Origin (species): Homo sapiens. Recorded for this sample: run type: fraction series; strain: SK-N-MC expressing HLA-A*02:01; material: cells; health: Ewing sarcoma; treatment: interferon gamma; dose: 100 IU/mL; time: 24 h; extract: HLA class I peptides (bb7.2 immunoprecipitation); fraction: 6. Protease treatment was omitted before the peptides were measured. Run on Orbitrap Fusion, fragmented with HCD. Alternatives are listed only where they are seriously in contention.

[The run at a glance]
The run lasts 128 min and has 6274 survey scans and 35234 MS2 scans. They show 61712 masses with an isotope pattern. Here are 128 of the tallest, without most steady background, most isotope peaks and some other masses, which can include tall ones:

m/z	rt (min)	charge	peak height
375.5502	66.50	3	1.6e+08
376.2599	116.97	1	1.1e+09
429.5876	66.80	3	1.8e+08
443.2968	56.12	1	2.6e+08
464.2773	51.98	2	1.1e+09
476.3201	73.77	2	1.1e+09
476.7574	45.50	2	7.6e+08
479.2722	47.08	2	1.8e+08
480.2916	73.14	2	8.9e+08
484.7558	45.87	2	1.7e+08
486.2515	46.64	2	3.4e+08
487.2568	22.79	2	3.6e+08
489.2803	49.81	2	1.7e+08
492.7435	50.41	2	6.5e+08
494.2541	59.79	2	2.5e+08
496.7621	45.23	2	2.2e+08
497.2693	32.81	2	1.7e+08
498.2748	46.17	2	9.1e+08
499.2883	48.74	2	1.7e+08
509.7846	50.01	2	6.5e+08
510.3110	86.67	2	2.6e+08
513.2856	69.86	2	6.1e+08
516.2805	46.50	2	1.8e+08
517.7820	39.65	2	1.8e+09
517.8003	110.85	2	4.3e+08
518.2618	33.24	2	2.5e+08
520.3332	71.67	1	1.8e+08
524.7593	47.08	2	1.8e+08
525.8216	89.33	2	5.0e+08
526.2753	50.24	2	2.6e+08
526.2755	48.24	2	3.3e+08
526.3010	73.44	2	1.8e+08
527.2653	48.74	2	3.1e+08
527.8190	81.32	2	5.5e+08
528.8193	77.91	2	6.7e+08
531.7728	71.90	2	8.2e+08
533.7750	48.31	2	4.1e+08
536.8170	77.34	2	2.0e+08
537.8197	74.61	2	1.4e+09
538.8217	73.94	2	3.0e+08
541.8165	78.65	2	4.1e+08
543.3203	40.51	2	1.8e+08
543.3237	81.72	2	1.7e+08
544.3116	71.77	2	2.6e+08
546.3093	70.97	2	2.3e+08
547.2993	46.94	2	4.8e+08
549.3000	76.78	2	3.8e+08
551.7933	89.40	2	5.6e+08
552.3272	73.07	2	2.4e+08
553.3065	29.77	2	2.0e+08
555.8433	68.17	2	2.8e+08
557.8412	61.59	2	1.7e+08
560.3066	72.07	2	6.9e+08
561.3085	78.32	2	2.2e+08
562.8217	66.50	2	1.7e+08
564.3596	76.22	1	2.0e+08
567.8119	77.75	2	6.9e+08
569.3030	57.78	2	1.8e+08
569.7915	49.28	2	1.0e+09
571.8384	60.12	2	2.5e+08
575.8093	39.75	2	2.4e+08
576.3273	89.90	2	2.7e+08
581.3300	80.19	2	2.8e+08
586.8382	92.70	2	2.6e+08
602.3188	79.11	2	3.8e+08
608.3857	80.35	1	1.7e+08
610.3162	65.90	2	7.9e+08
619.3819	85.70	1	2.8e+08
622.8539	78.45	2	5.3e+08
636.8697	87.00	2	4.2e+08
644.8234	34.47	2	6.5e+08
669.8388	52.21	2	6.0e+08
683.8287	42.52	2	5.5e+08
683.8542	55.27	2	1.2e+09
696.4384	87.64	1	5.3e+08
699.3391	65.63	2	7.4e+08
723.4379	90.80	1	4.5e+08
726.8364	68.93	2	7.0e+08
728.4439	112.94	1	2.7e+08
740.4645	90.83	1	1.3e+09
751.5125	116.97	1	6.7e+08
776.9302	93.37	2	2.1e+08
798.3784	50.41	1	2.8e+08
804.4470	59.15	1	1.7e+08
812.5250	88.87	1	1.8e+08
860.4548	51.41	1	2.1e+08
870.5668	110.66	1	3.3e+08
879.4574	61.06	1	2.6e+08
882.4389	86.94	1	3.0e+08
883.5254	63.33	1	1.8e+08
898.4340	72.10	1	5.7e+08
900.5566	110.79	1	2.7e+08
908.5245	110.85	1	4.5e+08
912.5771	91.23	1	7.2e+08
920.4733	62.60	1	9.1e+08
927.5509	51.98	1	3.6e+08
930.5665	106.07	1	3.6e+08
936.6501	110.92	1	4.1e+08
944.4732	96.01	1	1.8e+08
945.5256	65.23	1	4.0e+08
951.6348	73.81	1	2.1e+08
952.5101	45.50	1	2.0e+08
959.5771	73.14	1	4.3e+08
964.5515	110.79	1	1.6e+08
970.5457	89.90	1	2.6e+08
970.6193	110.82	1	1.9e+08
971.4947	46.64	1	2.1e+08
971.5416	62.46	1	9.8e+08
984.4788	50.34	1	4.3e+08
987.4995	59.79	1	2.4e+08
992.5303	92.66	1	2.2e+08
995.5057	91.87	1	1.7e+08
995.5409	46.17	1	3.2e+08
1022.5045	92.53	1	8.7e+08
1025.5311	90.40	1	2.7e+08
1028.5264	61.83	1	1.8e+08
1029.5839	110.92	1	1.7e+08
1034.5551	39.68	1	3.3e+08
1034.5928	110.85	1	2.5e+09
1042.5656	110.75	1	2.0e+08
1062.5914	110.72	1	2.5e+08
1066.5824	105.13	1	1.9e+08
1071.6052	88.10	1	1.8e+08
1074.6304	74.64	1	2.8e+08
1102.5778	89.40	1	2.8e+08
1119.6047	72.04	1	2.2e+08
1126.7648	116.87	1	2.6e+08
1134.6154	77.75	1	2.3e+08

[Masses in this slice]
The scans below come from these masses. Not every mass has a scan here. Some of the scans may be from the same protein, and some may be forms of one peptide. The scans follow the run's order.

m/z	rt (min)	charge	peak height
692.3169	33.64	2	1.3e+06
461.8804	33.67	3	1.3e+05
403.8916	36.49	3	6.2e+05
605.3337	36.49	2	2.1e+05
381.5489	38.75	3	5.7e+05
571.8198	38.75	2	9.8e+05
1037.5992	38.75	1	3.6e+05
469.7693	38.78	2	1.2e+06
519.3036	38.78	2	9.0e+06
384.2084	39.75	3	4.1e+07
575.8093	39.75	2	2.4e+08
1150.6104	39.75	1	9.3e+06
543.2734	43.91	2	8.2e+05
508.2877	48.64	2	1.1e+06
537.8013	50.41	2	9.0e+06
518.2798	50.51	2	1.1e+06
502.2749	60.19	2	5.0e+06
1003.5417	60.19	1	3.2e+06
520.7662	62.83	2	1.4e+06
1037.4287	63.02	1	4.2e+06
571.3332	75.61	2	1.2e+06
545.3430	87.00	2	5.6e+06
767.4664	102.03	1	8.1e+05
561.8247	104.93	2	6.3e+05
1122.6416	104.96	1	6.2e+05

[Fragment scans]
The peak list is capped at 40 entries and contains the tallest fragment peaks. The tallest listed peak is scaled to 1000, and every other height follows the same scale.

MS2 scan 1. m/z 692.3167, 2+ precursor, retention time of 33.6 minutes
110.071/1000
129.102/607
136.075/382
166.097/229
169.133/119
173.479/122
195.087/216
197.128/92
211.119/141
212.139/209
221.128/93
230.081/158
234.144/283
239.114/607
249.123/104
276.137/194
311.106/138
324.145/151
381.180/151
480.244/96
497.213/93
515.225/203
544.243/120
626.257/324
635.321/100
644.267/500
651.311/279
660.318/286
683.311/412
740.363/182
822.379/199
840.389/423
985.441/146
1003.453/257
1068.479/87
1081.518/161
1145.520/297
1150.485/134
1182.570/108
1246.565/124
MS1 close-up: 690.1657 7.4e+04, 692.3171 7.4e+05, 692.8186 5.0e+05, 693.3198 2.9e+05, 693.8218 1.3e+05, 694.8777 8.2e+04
Proposed peptide: HTFEEPVYM(+15.99)KS
Estimated probability: 99%
Protein: Cytochrome c oxidase subunit 1 (MT-CO1, P00395)
Peak assignments: 234.144 (y2), 381.180 (y3), 544.243 (y4), 740.363 (y6), 1145.520 (y9), 1246.565 (y10), 239.114 (b2), 515.225 (b4), 644.267 (b5), 840.389 (b7), 1003.453 (b8), 1150.485 (b9), 480.244 (y4-CH4SO), 1081.518 (y9-CH4SO), 1182.570 (y10-CH4SO), 497.213 (b4-H2O), 626.257 (b5-H2O), 822.379 (b7-H2O), 985.441 (b8-H2O), 211.119 (a2), 660.318 (prec-CH4SO²⁺), 683.311 (prec-H2O²⁺), 169.133 (int(PV-CO)), 197.128 (int(PV)), 221.128 (int(TF-CO)), 249.123 (int(TF)), 276.137 (int(M(+15.99)K)), 311.106 (int(YM(+15.99))), 635.321 (int(PVYM(+15.99)K)), 110.071 (H immonium), 136.075 (Y immonium)

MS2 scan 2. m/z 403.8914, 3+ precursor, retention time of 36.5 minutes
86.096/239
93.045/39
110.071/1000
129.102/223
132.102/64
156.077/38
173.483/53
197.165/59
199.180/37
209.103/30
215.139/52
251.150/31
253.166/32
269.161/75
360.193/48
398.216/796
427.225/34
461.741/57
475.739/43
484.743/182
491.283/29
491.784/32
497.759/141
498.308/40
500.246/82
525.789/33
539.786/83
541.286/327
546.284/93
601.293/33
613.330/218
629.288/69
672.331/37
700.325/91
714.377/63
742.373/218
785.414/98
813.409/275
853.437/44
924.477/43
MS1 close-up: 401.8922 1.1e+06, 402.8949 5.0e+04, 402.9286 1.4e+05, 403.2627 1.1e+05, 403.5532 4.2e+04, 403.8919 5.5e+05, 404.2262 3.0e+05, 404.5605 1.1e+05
Proposed peptide: KLLRDDEAHL
Estimated probability: 90%
Protein: Tetratricopeptide repeat protein 1 (TTC1, Q99614)
Peak assignments: 132.102 (y1), 269.161 (y2), 484.743 (y8²⁺), 541.286 (y9²⁺), 539.786 (b9²⁺), 251.150 (y2-H2O), 475.739 (y8-H2O²⁺), 853.437 (b7-NH3), 427.225 (b7-NH3²⁺), 924.477 (b8-NH3), 398.216 (prec-NH3³⁺), 209.103 (int(AH)), 500.246 (int(LRDD)), 86.096 (L/I immonium), 110.071 (H immonium)

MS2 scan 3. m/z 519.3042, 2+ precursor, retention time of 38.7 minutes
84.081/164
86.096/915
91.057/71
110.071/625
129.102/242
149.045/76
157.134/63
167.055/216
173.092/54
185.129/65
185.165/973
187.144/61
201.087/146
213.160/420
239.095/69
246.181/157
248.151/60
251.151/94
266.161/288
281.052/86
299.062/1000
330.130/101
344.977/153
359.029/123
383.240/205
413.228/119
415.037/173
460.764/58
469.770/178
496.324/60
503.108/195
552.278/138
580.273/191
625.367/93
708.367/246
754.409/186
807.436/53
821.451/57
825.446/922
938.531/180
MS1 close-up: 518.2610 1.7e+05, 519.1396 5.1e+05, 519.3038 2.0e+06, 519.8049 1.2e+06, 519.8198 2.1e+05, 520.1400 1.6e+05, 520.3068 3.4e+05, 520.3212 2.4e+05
Proposed peptide: VLAEELHKV
Estimated probability: 99%
Protein: Kinectin (KTN1, Q86UP2)
Peak assignments: 246.181 (y2), 383.240 (y3), 496.324 (y4), 625.367 (y5), 754.409 (y6), 825.446 (y7), 413.228 (y7²⁺), 938.531 (y8), 469.770 (y8²⁺), 213.160 (b2), 460.764 (b8²⁺), 807.436 (y7-H2O), 185.165 (a2), 157.134 (int(LA-CO)), 173.092 (int(AE-CO)), 185.129 (int(LA)), 201.087 (int(AE)), 251.151 (int(LH)), 266.161 (int(HK)), 330.130 (int(AEE)), 84.081 (K-NH3 immonium), 86.096 (L/I immonium), 110.071 (H immonium)

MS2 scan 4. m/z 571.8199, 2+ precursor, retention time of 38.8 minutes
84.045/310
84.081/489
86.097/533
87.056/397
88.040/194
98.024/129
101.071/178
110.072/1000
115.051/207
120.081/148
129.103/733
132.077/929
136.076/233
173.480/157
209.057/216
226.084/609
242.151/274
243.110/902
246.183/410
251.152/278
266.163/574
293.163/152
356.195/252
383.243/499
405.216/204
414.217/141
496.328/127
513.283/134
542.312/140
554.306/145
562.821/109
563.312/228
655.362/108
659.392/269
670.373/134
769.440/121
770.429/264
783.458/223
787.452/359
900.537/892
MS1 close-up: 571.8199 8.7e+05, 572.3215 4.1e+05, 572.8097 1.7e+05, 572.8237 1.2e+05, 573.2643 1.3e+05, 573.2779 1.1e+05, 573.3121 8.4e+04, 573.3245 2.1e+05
Proposed peptide: NQLQYLHKV
Estimated probability: 99%
Protein: Bromodomain-containing protein 2 (BRD2, P25440)
Peak assignments: 246.183 (y2), 383.243 (y3), 496.328 (y4), 659.392 (y5), 787.452 (y6), 900.537 (y7), 243.110 (b2), 356.195 (b3), 513.283 (b8²⁺), 770.429 (y6-NH3), 226.084 (b2-NH3), 87.056 (a1), 562.821 (prec-H2O²⁺), 563.312 (prec-NH3²⁺), 242.151 (int(QL)), 251.152 (int(LH)), 266.163 (int(HK)), 405.216 (int(LQY)), 414.217 (int(YLH)), 542.312 (int(YLHK)), 84.045 (Q-NH3 immonium), 84.081 (K-NH3 immonium), 86.097 (L/I immonium), 101.071 (Q immonium), 110.072 (H immonium), 136.076 (Y immonium)

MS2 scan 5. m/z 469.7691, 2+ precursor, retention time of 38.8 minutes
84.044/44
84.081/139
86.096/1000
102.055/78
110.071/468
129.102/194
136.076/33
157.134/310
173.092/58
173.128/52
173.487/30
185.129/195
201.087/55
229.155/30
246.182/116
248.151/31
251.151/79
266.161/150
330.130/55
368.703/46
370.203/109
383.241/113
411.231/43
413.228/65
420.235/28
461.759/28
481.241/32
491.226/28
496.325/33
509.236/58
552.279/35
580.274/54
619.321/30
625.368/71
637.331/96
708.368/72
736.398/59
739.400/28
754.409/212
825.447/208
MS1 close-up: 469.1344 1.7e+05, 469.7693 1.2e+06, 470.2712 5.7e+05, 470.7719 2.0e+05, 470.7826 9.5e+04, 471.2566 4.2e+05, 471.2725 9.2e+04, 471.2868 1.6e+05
Against scan 3, the neutral mass is about 99.07 Da lighter. Recurring here: scan 3's y2, y3, y4, y5, y6, y7 and y7²⁺. Shifted by that mass, divided by the ion's charge: that scan's b8²⁺ to 411.231 (b7²⁺ here).
Proposed peptide: LAEELHKV
Estimated probability: 99%
Protein: Kinectin (KTN1, Q86UP2)
Peak assignments: 246.182 (y2), 383.241 (y3), 496.325 (y4), 625.368 (y5), 754.409 (y6), 825.447 (y7), 413.228 (y7²⁺), 185.129 (b2), 411.231 (b7²⁺), 229.155 (y2-NH3), 736.398 (y6-H2O), 368.703 (y6-H2O²⁺), 157.134 (a2), 173.092 (int(AE-CO)), 201.087 (int(AE)), 251.151 (int(LH)), 266.161 (int(HK)), 330.130 (int(AEE)), 509.236 (int(EELH)), 84.044 (E-H2O immonium), 84.081 (K-NH3 immonium), 86.096 (L/I immonium), 102.055 (E immonium), 110.071 (H immonium)

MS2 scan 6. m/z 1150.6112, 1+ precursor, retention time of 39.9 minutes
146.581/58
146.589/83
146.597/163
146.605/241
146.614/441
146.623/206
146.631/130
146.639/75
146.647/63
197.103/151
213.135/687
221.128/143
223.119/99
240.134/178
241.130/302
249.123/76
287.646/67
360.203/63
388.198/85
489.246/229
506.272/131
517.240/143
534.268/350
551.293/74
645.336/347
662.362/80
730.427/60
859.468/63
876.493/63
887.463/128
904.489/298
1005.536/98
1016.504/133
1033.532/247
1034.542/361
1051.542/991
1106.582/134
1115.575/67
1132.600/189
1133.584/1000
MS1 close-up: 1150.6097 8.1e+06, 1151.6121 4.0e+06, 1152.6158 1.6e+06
Proposed peptide: RTFEKIEEV
Estimated probability: 98%
Protein: DNA ligase 1 (LIG1, P18858)
Peak assignments: 534.268 (b4), 662.362 (b5), 904.489 (b7), 1033.532 (b8), 517.240 (b4-NH3), 645.336 (b5-NH3), 887.463 (b7-NH3), 1016.504 (b8-NH3), 506.272 (a4), 876.493 (a7), 1005.536 (a8), 1132.600 (prec-H2O), 1133.584 (prec-NH3)

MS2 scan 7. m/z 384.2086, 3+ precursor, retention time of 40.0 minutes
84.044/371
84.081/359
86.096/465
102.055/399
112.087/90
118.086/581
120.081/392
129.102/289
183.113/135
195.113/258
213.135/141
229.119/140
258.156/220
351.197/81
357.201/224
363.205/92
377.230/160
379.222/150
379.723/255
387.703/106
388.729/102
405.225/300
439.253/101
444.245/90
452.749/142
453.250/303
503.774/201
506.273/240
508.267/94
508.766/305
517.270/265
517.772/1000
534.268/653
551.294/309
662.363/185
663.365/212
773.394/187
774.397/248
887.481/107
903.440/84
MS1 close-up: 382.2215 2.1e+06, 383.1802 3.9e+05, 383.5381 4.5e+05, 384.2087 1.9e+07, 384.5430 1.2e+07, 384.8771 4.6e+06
Proposed peptide: RTFEKIEEV
Estimated probability: 99%
Protein: DNA ligase 1 (LIG1, P18858)
Peak assignments: 118.086 (y1), 258.156 (b2), 405.225 (b3), 534.268 (b4), 662.363 (b5), 452.749 (b7²⁺), 517.270 (b8²⁺), 229.119 (y2-H2O), 379.222 (b6-H2O²⁺), 508.267 (b8-H2O²⁺), 377.230 (a3), 506.273 (a4), 84.044 (E-H2O immonium), 84.081 (K-NH3 immonium), 86.096 (L/I immonium), 102.055 (E immonium), 112.087 (R-NH3 immonium), 120.081 (F immonium)

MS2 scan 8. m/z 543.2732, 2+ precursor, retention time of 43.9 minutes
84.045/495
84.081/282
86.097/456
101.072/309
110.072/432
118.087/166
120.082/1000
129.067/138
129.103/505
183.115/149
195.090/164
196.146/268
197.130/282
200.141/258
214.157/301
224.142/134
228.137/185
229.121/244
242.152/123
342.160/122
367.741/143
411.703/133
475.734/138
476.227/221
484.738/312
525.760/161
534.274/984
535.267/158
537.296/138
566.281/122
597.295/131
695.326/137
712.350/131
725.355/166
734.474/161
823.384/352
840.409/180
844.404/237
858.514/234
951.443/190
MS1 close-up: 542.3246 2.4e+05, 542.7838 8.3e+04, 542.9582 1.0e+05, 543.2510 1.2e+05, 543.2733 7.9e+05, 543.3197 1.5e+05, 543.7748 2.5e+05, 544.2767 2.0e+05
Proposed peptide: QLFGHEQQV
Estimated probability: 99%
Protein: Disks large-associated protein 4 (DLGAP4, Q9Y2H0)
Peak assignments: 118.087 (y1), 844.404 (y7), 242.152 (b2), 712.350 (b6), 840.409 (b7), 484.738 (b8²⁺), 228.137 (y2-H2O), 229.121 (y2-NH3), 224.142 (b2-H2O), 566.281 (b5-NH3), 695.326 (b6-NH3), 823.384 (b7-NH3), 411.703 (b7-H2O²⁺), 951.443 (b8-NH3), 475.734 (b8-H2O²⁺), 476.227 (b8-NH3²⁺), 101.072 (a1), 214.157 (a2), 534.274 (prec-H2O²⁺), 195.090 (int(GH)), 342.160 (int(FGH)), 84.045 (E-H2O immonium), 86.097 (L/I immonium), 110.072 (H immonium), 120.082 (F immonium)

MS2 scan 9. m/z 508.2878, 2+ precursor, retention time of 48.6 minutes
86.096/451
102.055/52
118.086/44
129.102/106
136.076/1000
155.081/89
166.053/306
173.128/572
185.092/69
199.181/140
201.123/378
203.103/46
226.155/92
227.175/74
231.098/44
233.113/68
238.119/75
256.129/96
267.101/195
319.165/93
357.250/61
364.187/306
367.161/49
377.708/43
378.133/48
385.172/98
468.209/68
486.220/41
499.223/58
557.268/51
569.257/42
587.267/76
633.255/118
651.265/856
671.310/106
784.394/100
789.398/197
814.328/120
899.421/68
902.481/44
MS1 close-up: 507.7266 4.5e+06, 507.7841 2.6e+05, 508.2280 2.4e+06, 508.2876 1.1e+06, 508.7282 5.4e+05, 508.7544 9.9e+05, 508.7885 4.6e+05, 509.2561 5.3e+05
Proposed peptide: LLEESSPKL
Estimated probability: 90%
Protein: G2/M phase-specific E3 ubiquitin-protein ligase (G2E3, Q7L622)
Peak assignments: 357.250 (y3), 789.398 (y7), 902.481 (y8), 227.175 (b2), 199.181 (a2), 86.096 (L/I immonium), 102.055 (E immonium)
Looks chimeric with: RLGDDNIDV/2 at m/z 508.75, with 118.086 (y1), 233.113 (y2), 557.268 (b5), 671.310 (b6), 784.394 (b7), 899.421 (b8)

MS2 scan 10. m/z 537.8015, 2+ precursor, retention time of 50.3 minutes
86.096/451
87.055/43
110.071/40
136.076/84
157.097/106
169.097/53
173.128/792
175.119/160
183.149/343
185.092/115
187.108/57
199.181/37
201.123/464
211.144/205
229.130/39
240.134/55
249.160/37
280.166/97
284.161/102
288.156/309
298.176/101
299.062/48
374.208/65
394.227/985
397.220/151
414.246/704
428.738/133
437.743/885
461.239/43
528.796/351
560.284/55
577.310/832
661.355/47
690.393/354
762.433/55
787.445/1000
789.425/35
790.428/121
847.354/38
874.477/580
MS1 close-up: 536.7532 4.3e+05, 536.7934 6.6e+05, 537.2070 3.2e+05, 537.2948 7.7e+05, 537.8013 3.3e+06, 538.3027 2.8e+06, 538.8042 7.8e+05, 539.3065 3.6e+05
Proposed peptide: SLSPIYPAAR
Estimated probability: 99%
Protein: DNA ligase 1 (LIG1, P18858)
Peak assignments: 175.119 (y1), 414.246 (y4), 577.310 (y5), 690.393 (y6), 787.445 (y7), 394.227 (y7²⁺), 874.477 (y8), 437.743 (y8²⁺), 201.123 (b2), 288.156 (b3), 661.355 (b6), 229.130 (y2-NH3), 397.220 (y4-NH3), 560.284 (y5-NH3), 428.738 (y8-H2O²⁺), 173.128 (a2), 528.796 (prec-H2O²⁺), 157.097 (int(SP-CO)), 169.097 (int(PA)), 183.149 (int(PI-CO)), 185.092 (int(SP)), 211.144 (int(PI)), 240.134 (int(PAA)), 280.166 (int(LSP-H2O)), 298.176 (int(LSP)), 374.208 (int(PIY)), 461.239 (int(SPIY)), 86.096 (L/I immonium), 136.076 (Y immonium)

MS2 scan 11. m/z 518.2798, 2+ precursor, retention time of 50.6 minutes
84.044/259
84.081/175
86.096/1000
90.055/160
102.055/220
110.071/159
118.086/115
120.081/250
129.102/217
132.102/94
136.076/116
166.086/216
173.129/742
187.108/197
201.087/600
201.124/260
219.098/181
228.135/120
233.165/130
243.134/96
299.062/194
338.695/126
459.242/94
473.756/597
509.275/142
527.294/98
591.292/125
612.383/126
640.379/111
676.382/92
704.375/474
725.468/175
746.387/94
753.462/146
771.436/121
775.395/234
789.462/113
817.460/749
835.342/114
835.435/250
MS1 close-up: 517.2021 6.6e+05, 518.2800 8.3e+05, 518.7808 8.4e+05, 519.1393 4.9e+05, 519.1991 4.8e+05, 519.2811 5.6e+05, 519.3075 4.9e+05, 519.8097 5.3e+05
Proposed peptide: SIM(+15.99)RSLLEA
Estimated probability: 99%
Protein: Phosphorylase b kinase gamma catalytic chain, liver/testis isoform (PHKG2, P15735)
Peak assignments: 90.055 (y1), 219.098 (y2), 835.435 (y7), 201.124 (b2), 591.292 (b5), 704.375 (b6), 817.460 (b7), 473.756 (b8²⁺), 201.087 (y2-H2O), 771.436 (y7-CH4SO), 527.294 (b5-CH4SO), 640.379 (b6-CH4SO), 753.462 (b7-CH4SO), 173.129 (a2), 676.382 (a6), 789.462 (a7), 509.275 (prec-H2O²⁺), 243.134 (int(LE)), 84.044 (E-H2O immonium), 86.096 (L/I immonium), 102.055 (E immonium)

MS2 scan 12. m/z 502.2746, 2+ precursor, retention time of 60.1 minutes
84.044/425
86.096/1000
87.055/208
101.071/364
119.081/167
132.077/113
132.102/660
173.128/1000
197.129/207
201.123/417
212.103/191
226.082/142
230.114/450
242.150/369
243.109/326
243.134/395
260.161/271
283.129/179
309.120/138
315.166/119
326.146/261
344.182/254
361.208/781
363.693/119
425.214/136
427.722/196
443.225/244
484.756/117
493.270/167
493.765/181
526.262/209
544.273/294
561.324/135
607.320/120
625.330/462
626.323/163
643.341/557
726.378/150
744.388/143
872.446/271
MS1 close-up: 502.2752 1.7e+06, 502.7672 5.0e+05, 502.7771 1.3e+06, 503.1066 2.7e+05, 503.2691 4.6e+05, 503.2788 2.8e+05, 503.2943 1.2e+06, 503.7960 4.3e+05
Proposed peptide: SLNQTVTQL
Estimated probability: 98%
Protein: Kinectin (KTN1, Q86UP2)
Peak assignments: 132.102 (y1), 260.161 (y2), 361.208 (y3), 561.324 (y5), 201.123 (b2), 315.166 (b3), 443.225 (b4), 544.273 (b5), 643.341 (b6), 744.388 (b7), 872.446 (b8), 242.150 (y2-H2O), 243.134 (y2-NH3), 344.182 (y3-NH3), 425.214 (b4-H2O), 526.262 (b5-H2O), 625.330 (b6-H2O), 726.378 (b7-H2O), 173.128 (a2), 493.270 (prec-H2O²⁺), 493.765 (prec-NH3²⁺), 212.103 (int(QT-H2O)), 230.114 (int(QT)), 243.109 (int(NQ)), 84.044 (Q-NH3 immonium), 86.096 (L/I immonium), 87.055 (N immonium), 101.071 (Q immonium)

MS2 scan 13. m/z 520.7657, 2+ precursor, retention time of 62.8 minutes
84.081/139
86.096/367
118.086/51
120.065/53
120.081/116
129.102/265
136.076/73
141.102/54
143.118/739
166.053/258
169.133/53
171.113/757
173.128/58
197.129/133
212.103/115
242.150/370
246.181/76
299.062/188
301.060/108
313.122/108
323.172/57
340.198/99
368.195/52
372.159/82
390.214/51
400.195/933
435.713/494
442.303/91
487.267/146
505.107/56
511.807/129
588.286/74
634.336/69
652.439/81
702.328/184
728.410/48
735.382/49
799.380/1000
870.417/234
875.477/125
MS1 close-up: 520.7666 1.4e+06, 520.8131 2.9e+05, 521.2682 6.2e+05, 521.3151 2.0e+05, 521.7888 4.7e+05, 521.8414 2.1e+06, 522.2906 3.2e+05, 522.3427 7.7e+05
Proposed peptide: GLAPNKFFM(+15.99)
Estimated probability: 99%
Protein: m7GpppN-mRNA hydrolase (DCP2, Q8IU60)
Peak assignments: 166.053 (y1), 313.122 (y2), 588.286 (y4), 702.328 (y5), 799.380 (y6), 400.195 (y6²⁺), 870.417 (y7), 435.713 (y7²⁺), 171.113 (b2), 242.150 (b3), 728.410 (b7), 875.477 (b8), 735.382 (y6-CH4SO), 368.195 (y6-CH4SO²⁺), 143.118 (a2), 212.103 (int(PN)), 340.198 (int(PNK)), 390.214 (int(NKF)), 487.267 (int(PNKF)), 634.336 (int(PNKFF)), 84.081 (K-NH3 immonium), 86.096 (L/I immonium), 120.081 (F immonium)

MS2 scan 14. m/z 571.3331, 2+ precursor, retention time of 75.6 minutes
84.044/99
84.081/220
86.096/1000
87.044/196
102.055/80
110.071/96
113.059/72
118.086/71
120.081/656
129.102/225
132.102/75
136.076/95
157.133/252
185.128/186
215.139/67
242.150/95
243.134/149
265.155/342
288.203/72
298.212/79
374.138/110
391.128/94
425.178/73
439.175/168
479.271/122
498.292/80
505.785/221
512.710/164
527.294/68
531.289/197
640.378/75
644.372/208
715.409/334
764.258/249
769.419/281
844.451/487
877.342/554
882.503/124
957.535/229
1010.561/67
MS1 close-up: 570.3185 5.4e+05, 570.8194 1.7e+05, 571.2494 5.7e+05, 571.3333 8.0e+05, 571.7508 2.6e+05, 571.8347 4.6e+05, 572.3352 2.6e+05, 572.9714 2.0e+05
Proposed peptide: ALIEAIQDRL
Estimated probability: 99%
Protein: Vitamin D3 receptor (VDR, P11473)
Peak assignments: 132.102 (y1), 288.203 (y2), 531.289 (y4), 644.372 (y5), 715.409 (y6), 844.451 (y7), 957.535 (y8), 479.271 (y8²⁺), 185.128 (b2), 298.212 (b3), 498.292 (b5), 1010.561 (b9), 505.785 (b9²⁺), 157.133 (a2), 215.139 (int(IE-CO)), 242.150 (int(IQ)), 243.134 (int(IE)), 84.044 (E-H2O immonium), 86.096 (L/I immonium), 102.055 (E immonium)

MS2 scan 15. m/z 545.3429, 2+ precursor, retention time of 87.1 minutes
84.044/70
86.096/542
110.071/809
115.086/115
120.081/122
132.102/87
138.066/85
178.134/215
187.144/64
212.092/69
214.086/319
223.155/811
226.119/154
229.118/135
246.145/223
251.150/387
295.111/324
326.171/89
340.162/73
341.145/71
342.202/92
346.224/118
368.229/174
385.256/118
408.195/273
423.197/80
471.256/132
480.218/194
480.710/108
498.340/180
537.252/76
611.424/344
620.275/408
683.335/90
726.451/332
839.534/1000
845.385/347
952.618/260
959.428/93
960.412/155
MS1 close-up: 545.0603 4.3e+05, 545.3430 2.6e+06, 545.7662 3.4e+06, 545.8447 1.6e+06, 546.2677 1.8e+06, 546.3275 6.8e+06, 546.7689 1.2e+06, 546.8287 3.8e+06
Proposed peptide: HILDILPRL
Estimated probability: 99%
Protein: tRNA (cytosine(38)-C(5))-methyltransferase (TRDMT1, O14717)
Peak assignments: 132.102 (y1), 385.256 (y3), 498.340 (y4), 611.424 (y5), 726.451 (y6), 839.534 (y7), 952.618 (y8), 251.150 (b2), 368.229 (y3-NH3), 346.224 (b3-H2O), 223.155 (a2), 229.118 (int(LD)), 342.202 (int(ILD)), 86.096 (L/I immonium), 110.071 (H immonium)

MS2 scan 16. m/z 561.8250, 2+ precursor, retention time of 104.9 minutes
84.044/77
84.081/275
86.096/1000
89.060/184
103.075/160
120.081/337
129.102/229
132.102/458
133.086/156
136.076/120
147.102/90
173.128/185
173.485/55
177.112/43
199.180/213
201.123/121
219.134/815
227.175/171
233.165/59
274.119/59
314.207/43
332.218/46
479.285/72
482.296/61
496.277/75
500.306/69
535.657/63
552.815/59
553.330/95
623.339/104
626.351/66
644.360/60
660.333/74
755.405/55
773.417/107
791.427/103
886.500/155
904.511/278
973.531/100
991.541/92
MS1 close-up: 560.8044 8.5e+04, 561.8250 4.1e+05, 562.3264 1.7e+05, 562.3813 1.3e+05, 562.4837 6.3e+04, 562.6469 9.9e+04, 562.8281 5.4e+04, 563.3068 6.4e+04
Proposed peptide: ILSSVGSFISL
Estimated probability: 99%
Protein: Cytochrome c oxidase subunit 1 (MT-CO1, P00395)
Peak assignments: 132.102 (y1), 219.134 (y2), 332.218 (y3), 479.285 (y4), 623.339 (y6), 227.175 (b2), 314.207 (b3), 500.306 (b5), 644.360 (b7), 791.427 (b8), 904.511 (b9), 991.541 (b10), 201.123 (y2-H2O), 482.296 (b5-H2O), 626.351 (b7-H2O), 773.417 (b8-H2O), 886.500 (b9-H2O), 973.531 (b10-H2O), 199.180 (a2), 552.815 (prec-H2O²⁺), 86.096 (L/I immonium), 120.081 (F immonium)

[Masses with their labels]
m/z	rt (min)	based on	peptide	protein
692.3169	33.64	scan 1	HTFEEPVYM(+15.99)KS	MT-CO1
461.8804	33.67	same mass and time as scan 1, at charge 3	HTFEEPVYM(+15.99)KS	MT-CO1
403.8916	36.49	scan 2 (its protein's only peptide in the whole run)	KLLRDDEAHL	TTC1 (rests on one peptide)
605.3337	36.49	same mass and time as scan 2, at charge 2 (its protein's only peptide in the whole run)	KLLRDDEAHL	TTC1 (rests on one peptide)
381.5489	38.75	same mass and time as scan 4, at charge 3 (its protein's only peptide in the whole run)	NQLQYLHKV	BRD2 (rests on one peptide)
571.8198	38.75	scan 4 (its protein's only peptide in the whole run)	NQLQYLHKV	BRD2 (rests on one peptide)
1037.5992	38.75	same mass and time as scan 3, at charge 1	VLAEELHKV	KTN1
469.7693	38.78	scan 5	LAEELHKV	KTN1
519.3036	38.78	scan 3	VLAEELHKV	KTN1
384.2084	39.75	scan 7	RTFEKIEEV	LIG1
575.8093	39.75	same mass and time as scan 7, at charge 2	RTFEKIEEV	LIG1
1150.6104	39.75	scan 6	RTFEKIEEV	LIG1
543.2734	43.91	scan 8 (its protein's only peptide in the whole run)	QLFGHEQQV	DLGAP4 (rests on one peptide)
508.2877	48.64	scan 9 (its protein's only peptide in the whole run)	LLEESSPKL	G2E3 (rests on one peptide)
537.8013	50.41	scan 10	SLSPIYPAAR	LIG1
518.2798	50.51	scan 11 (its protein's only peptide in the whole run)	SIM(+15.99)RSLLEA	PHKG2 (rests on one peptide)
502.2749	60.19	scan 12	SLNQTVTQL	KTN1
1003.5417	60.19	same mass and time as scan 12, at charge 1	SLNQTVTQL	KTN1
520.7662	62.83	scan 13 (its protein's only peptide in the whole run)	GLAPNKFFM(+15.99)	DCP2 (rests on one peptide)
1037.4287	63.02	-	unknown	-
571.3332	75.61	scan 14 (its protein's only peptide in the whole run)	ALIEAIQDRL	VDR (rests on one peptide)
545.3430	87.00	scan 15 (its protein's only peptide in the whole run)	HILDILPRL	TRDMT1 (rests on one peptide)
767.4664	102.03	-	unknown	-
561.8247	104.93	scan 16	ILSSVGSFISL	MT-CO1
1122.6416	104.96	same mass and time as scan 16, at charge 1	ILSSVGSFISL	MT-CO1

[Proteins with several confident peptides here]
- Scans 1 and 16: 2 peptides of Cytochrome c oxidase subunit 1 (MT-CO1, P00395). These scans cover residues 452-462 and 503-513 of its 513 residues.
- Scans 3, 5 and 12: 3 peptides of Kinectin (KTN1, Q86UP2). These scans cover residues 600-608 and 1327-1335 of its 1357 residues.
- Scans 6, 7 and 10: 2 peptides of DNA ligase 1 (LIG1, P18858). These scans cover residues 294-302 and 850-859 of its 919 residues.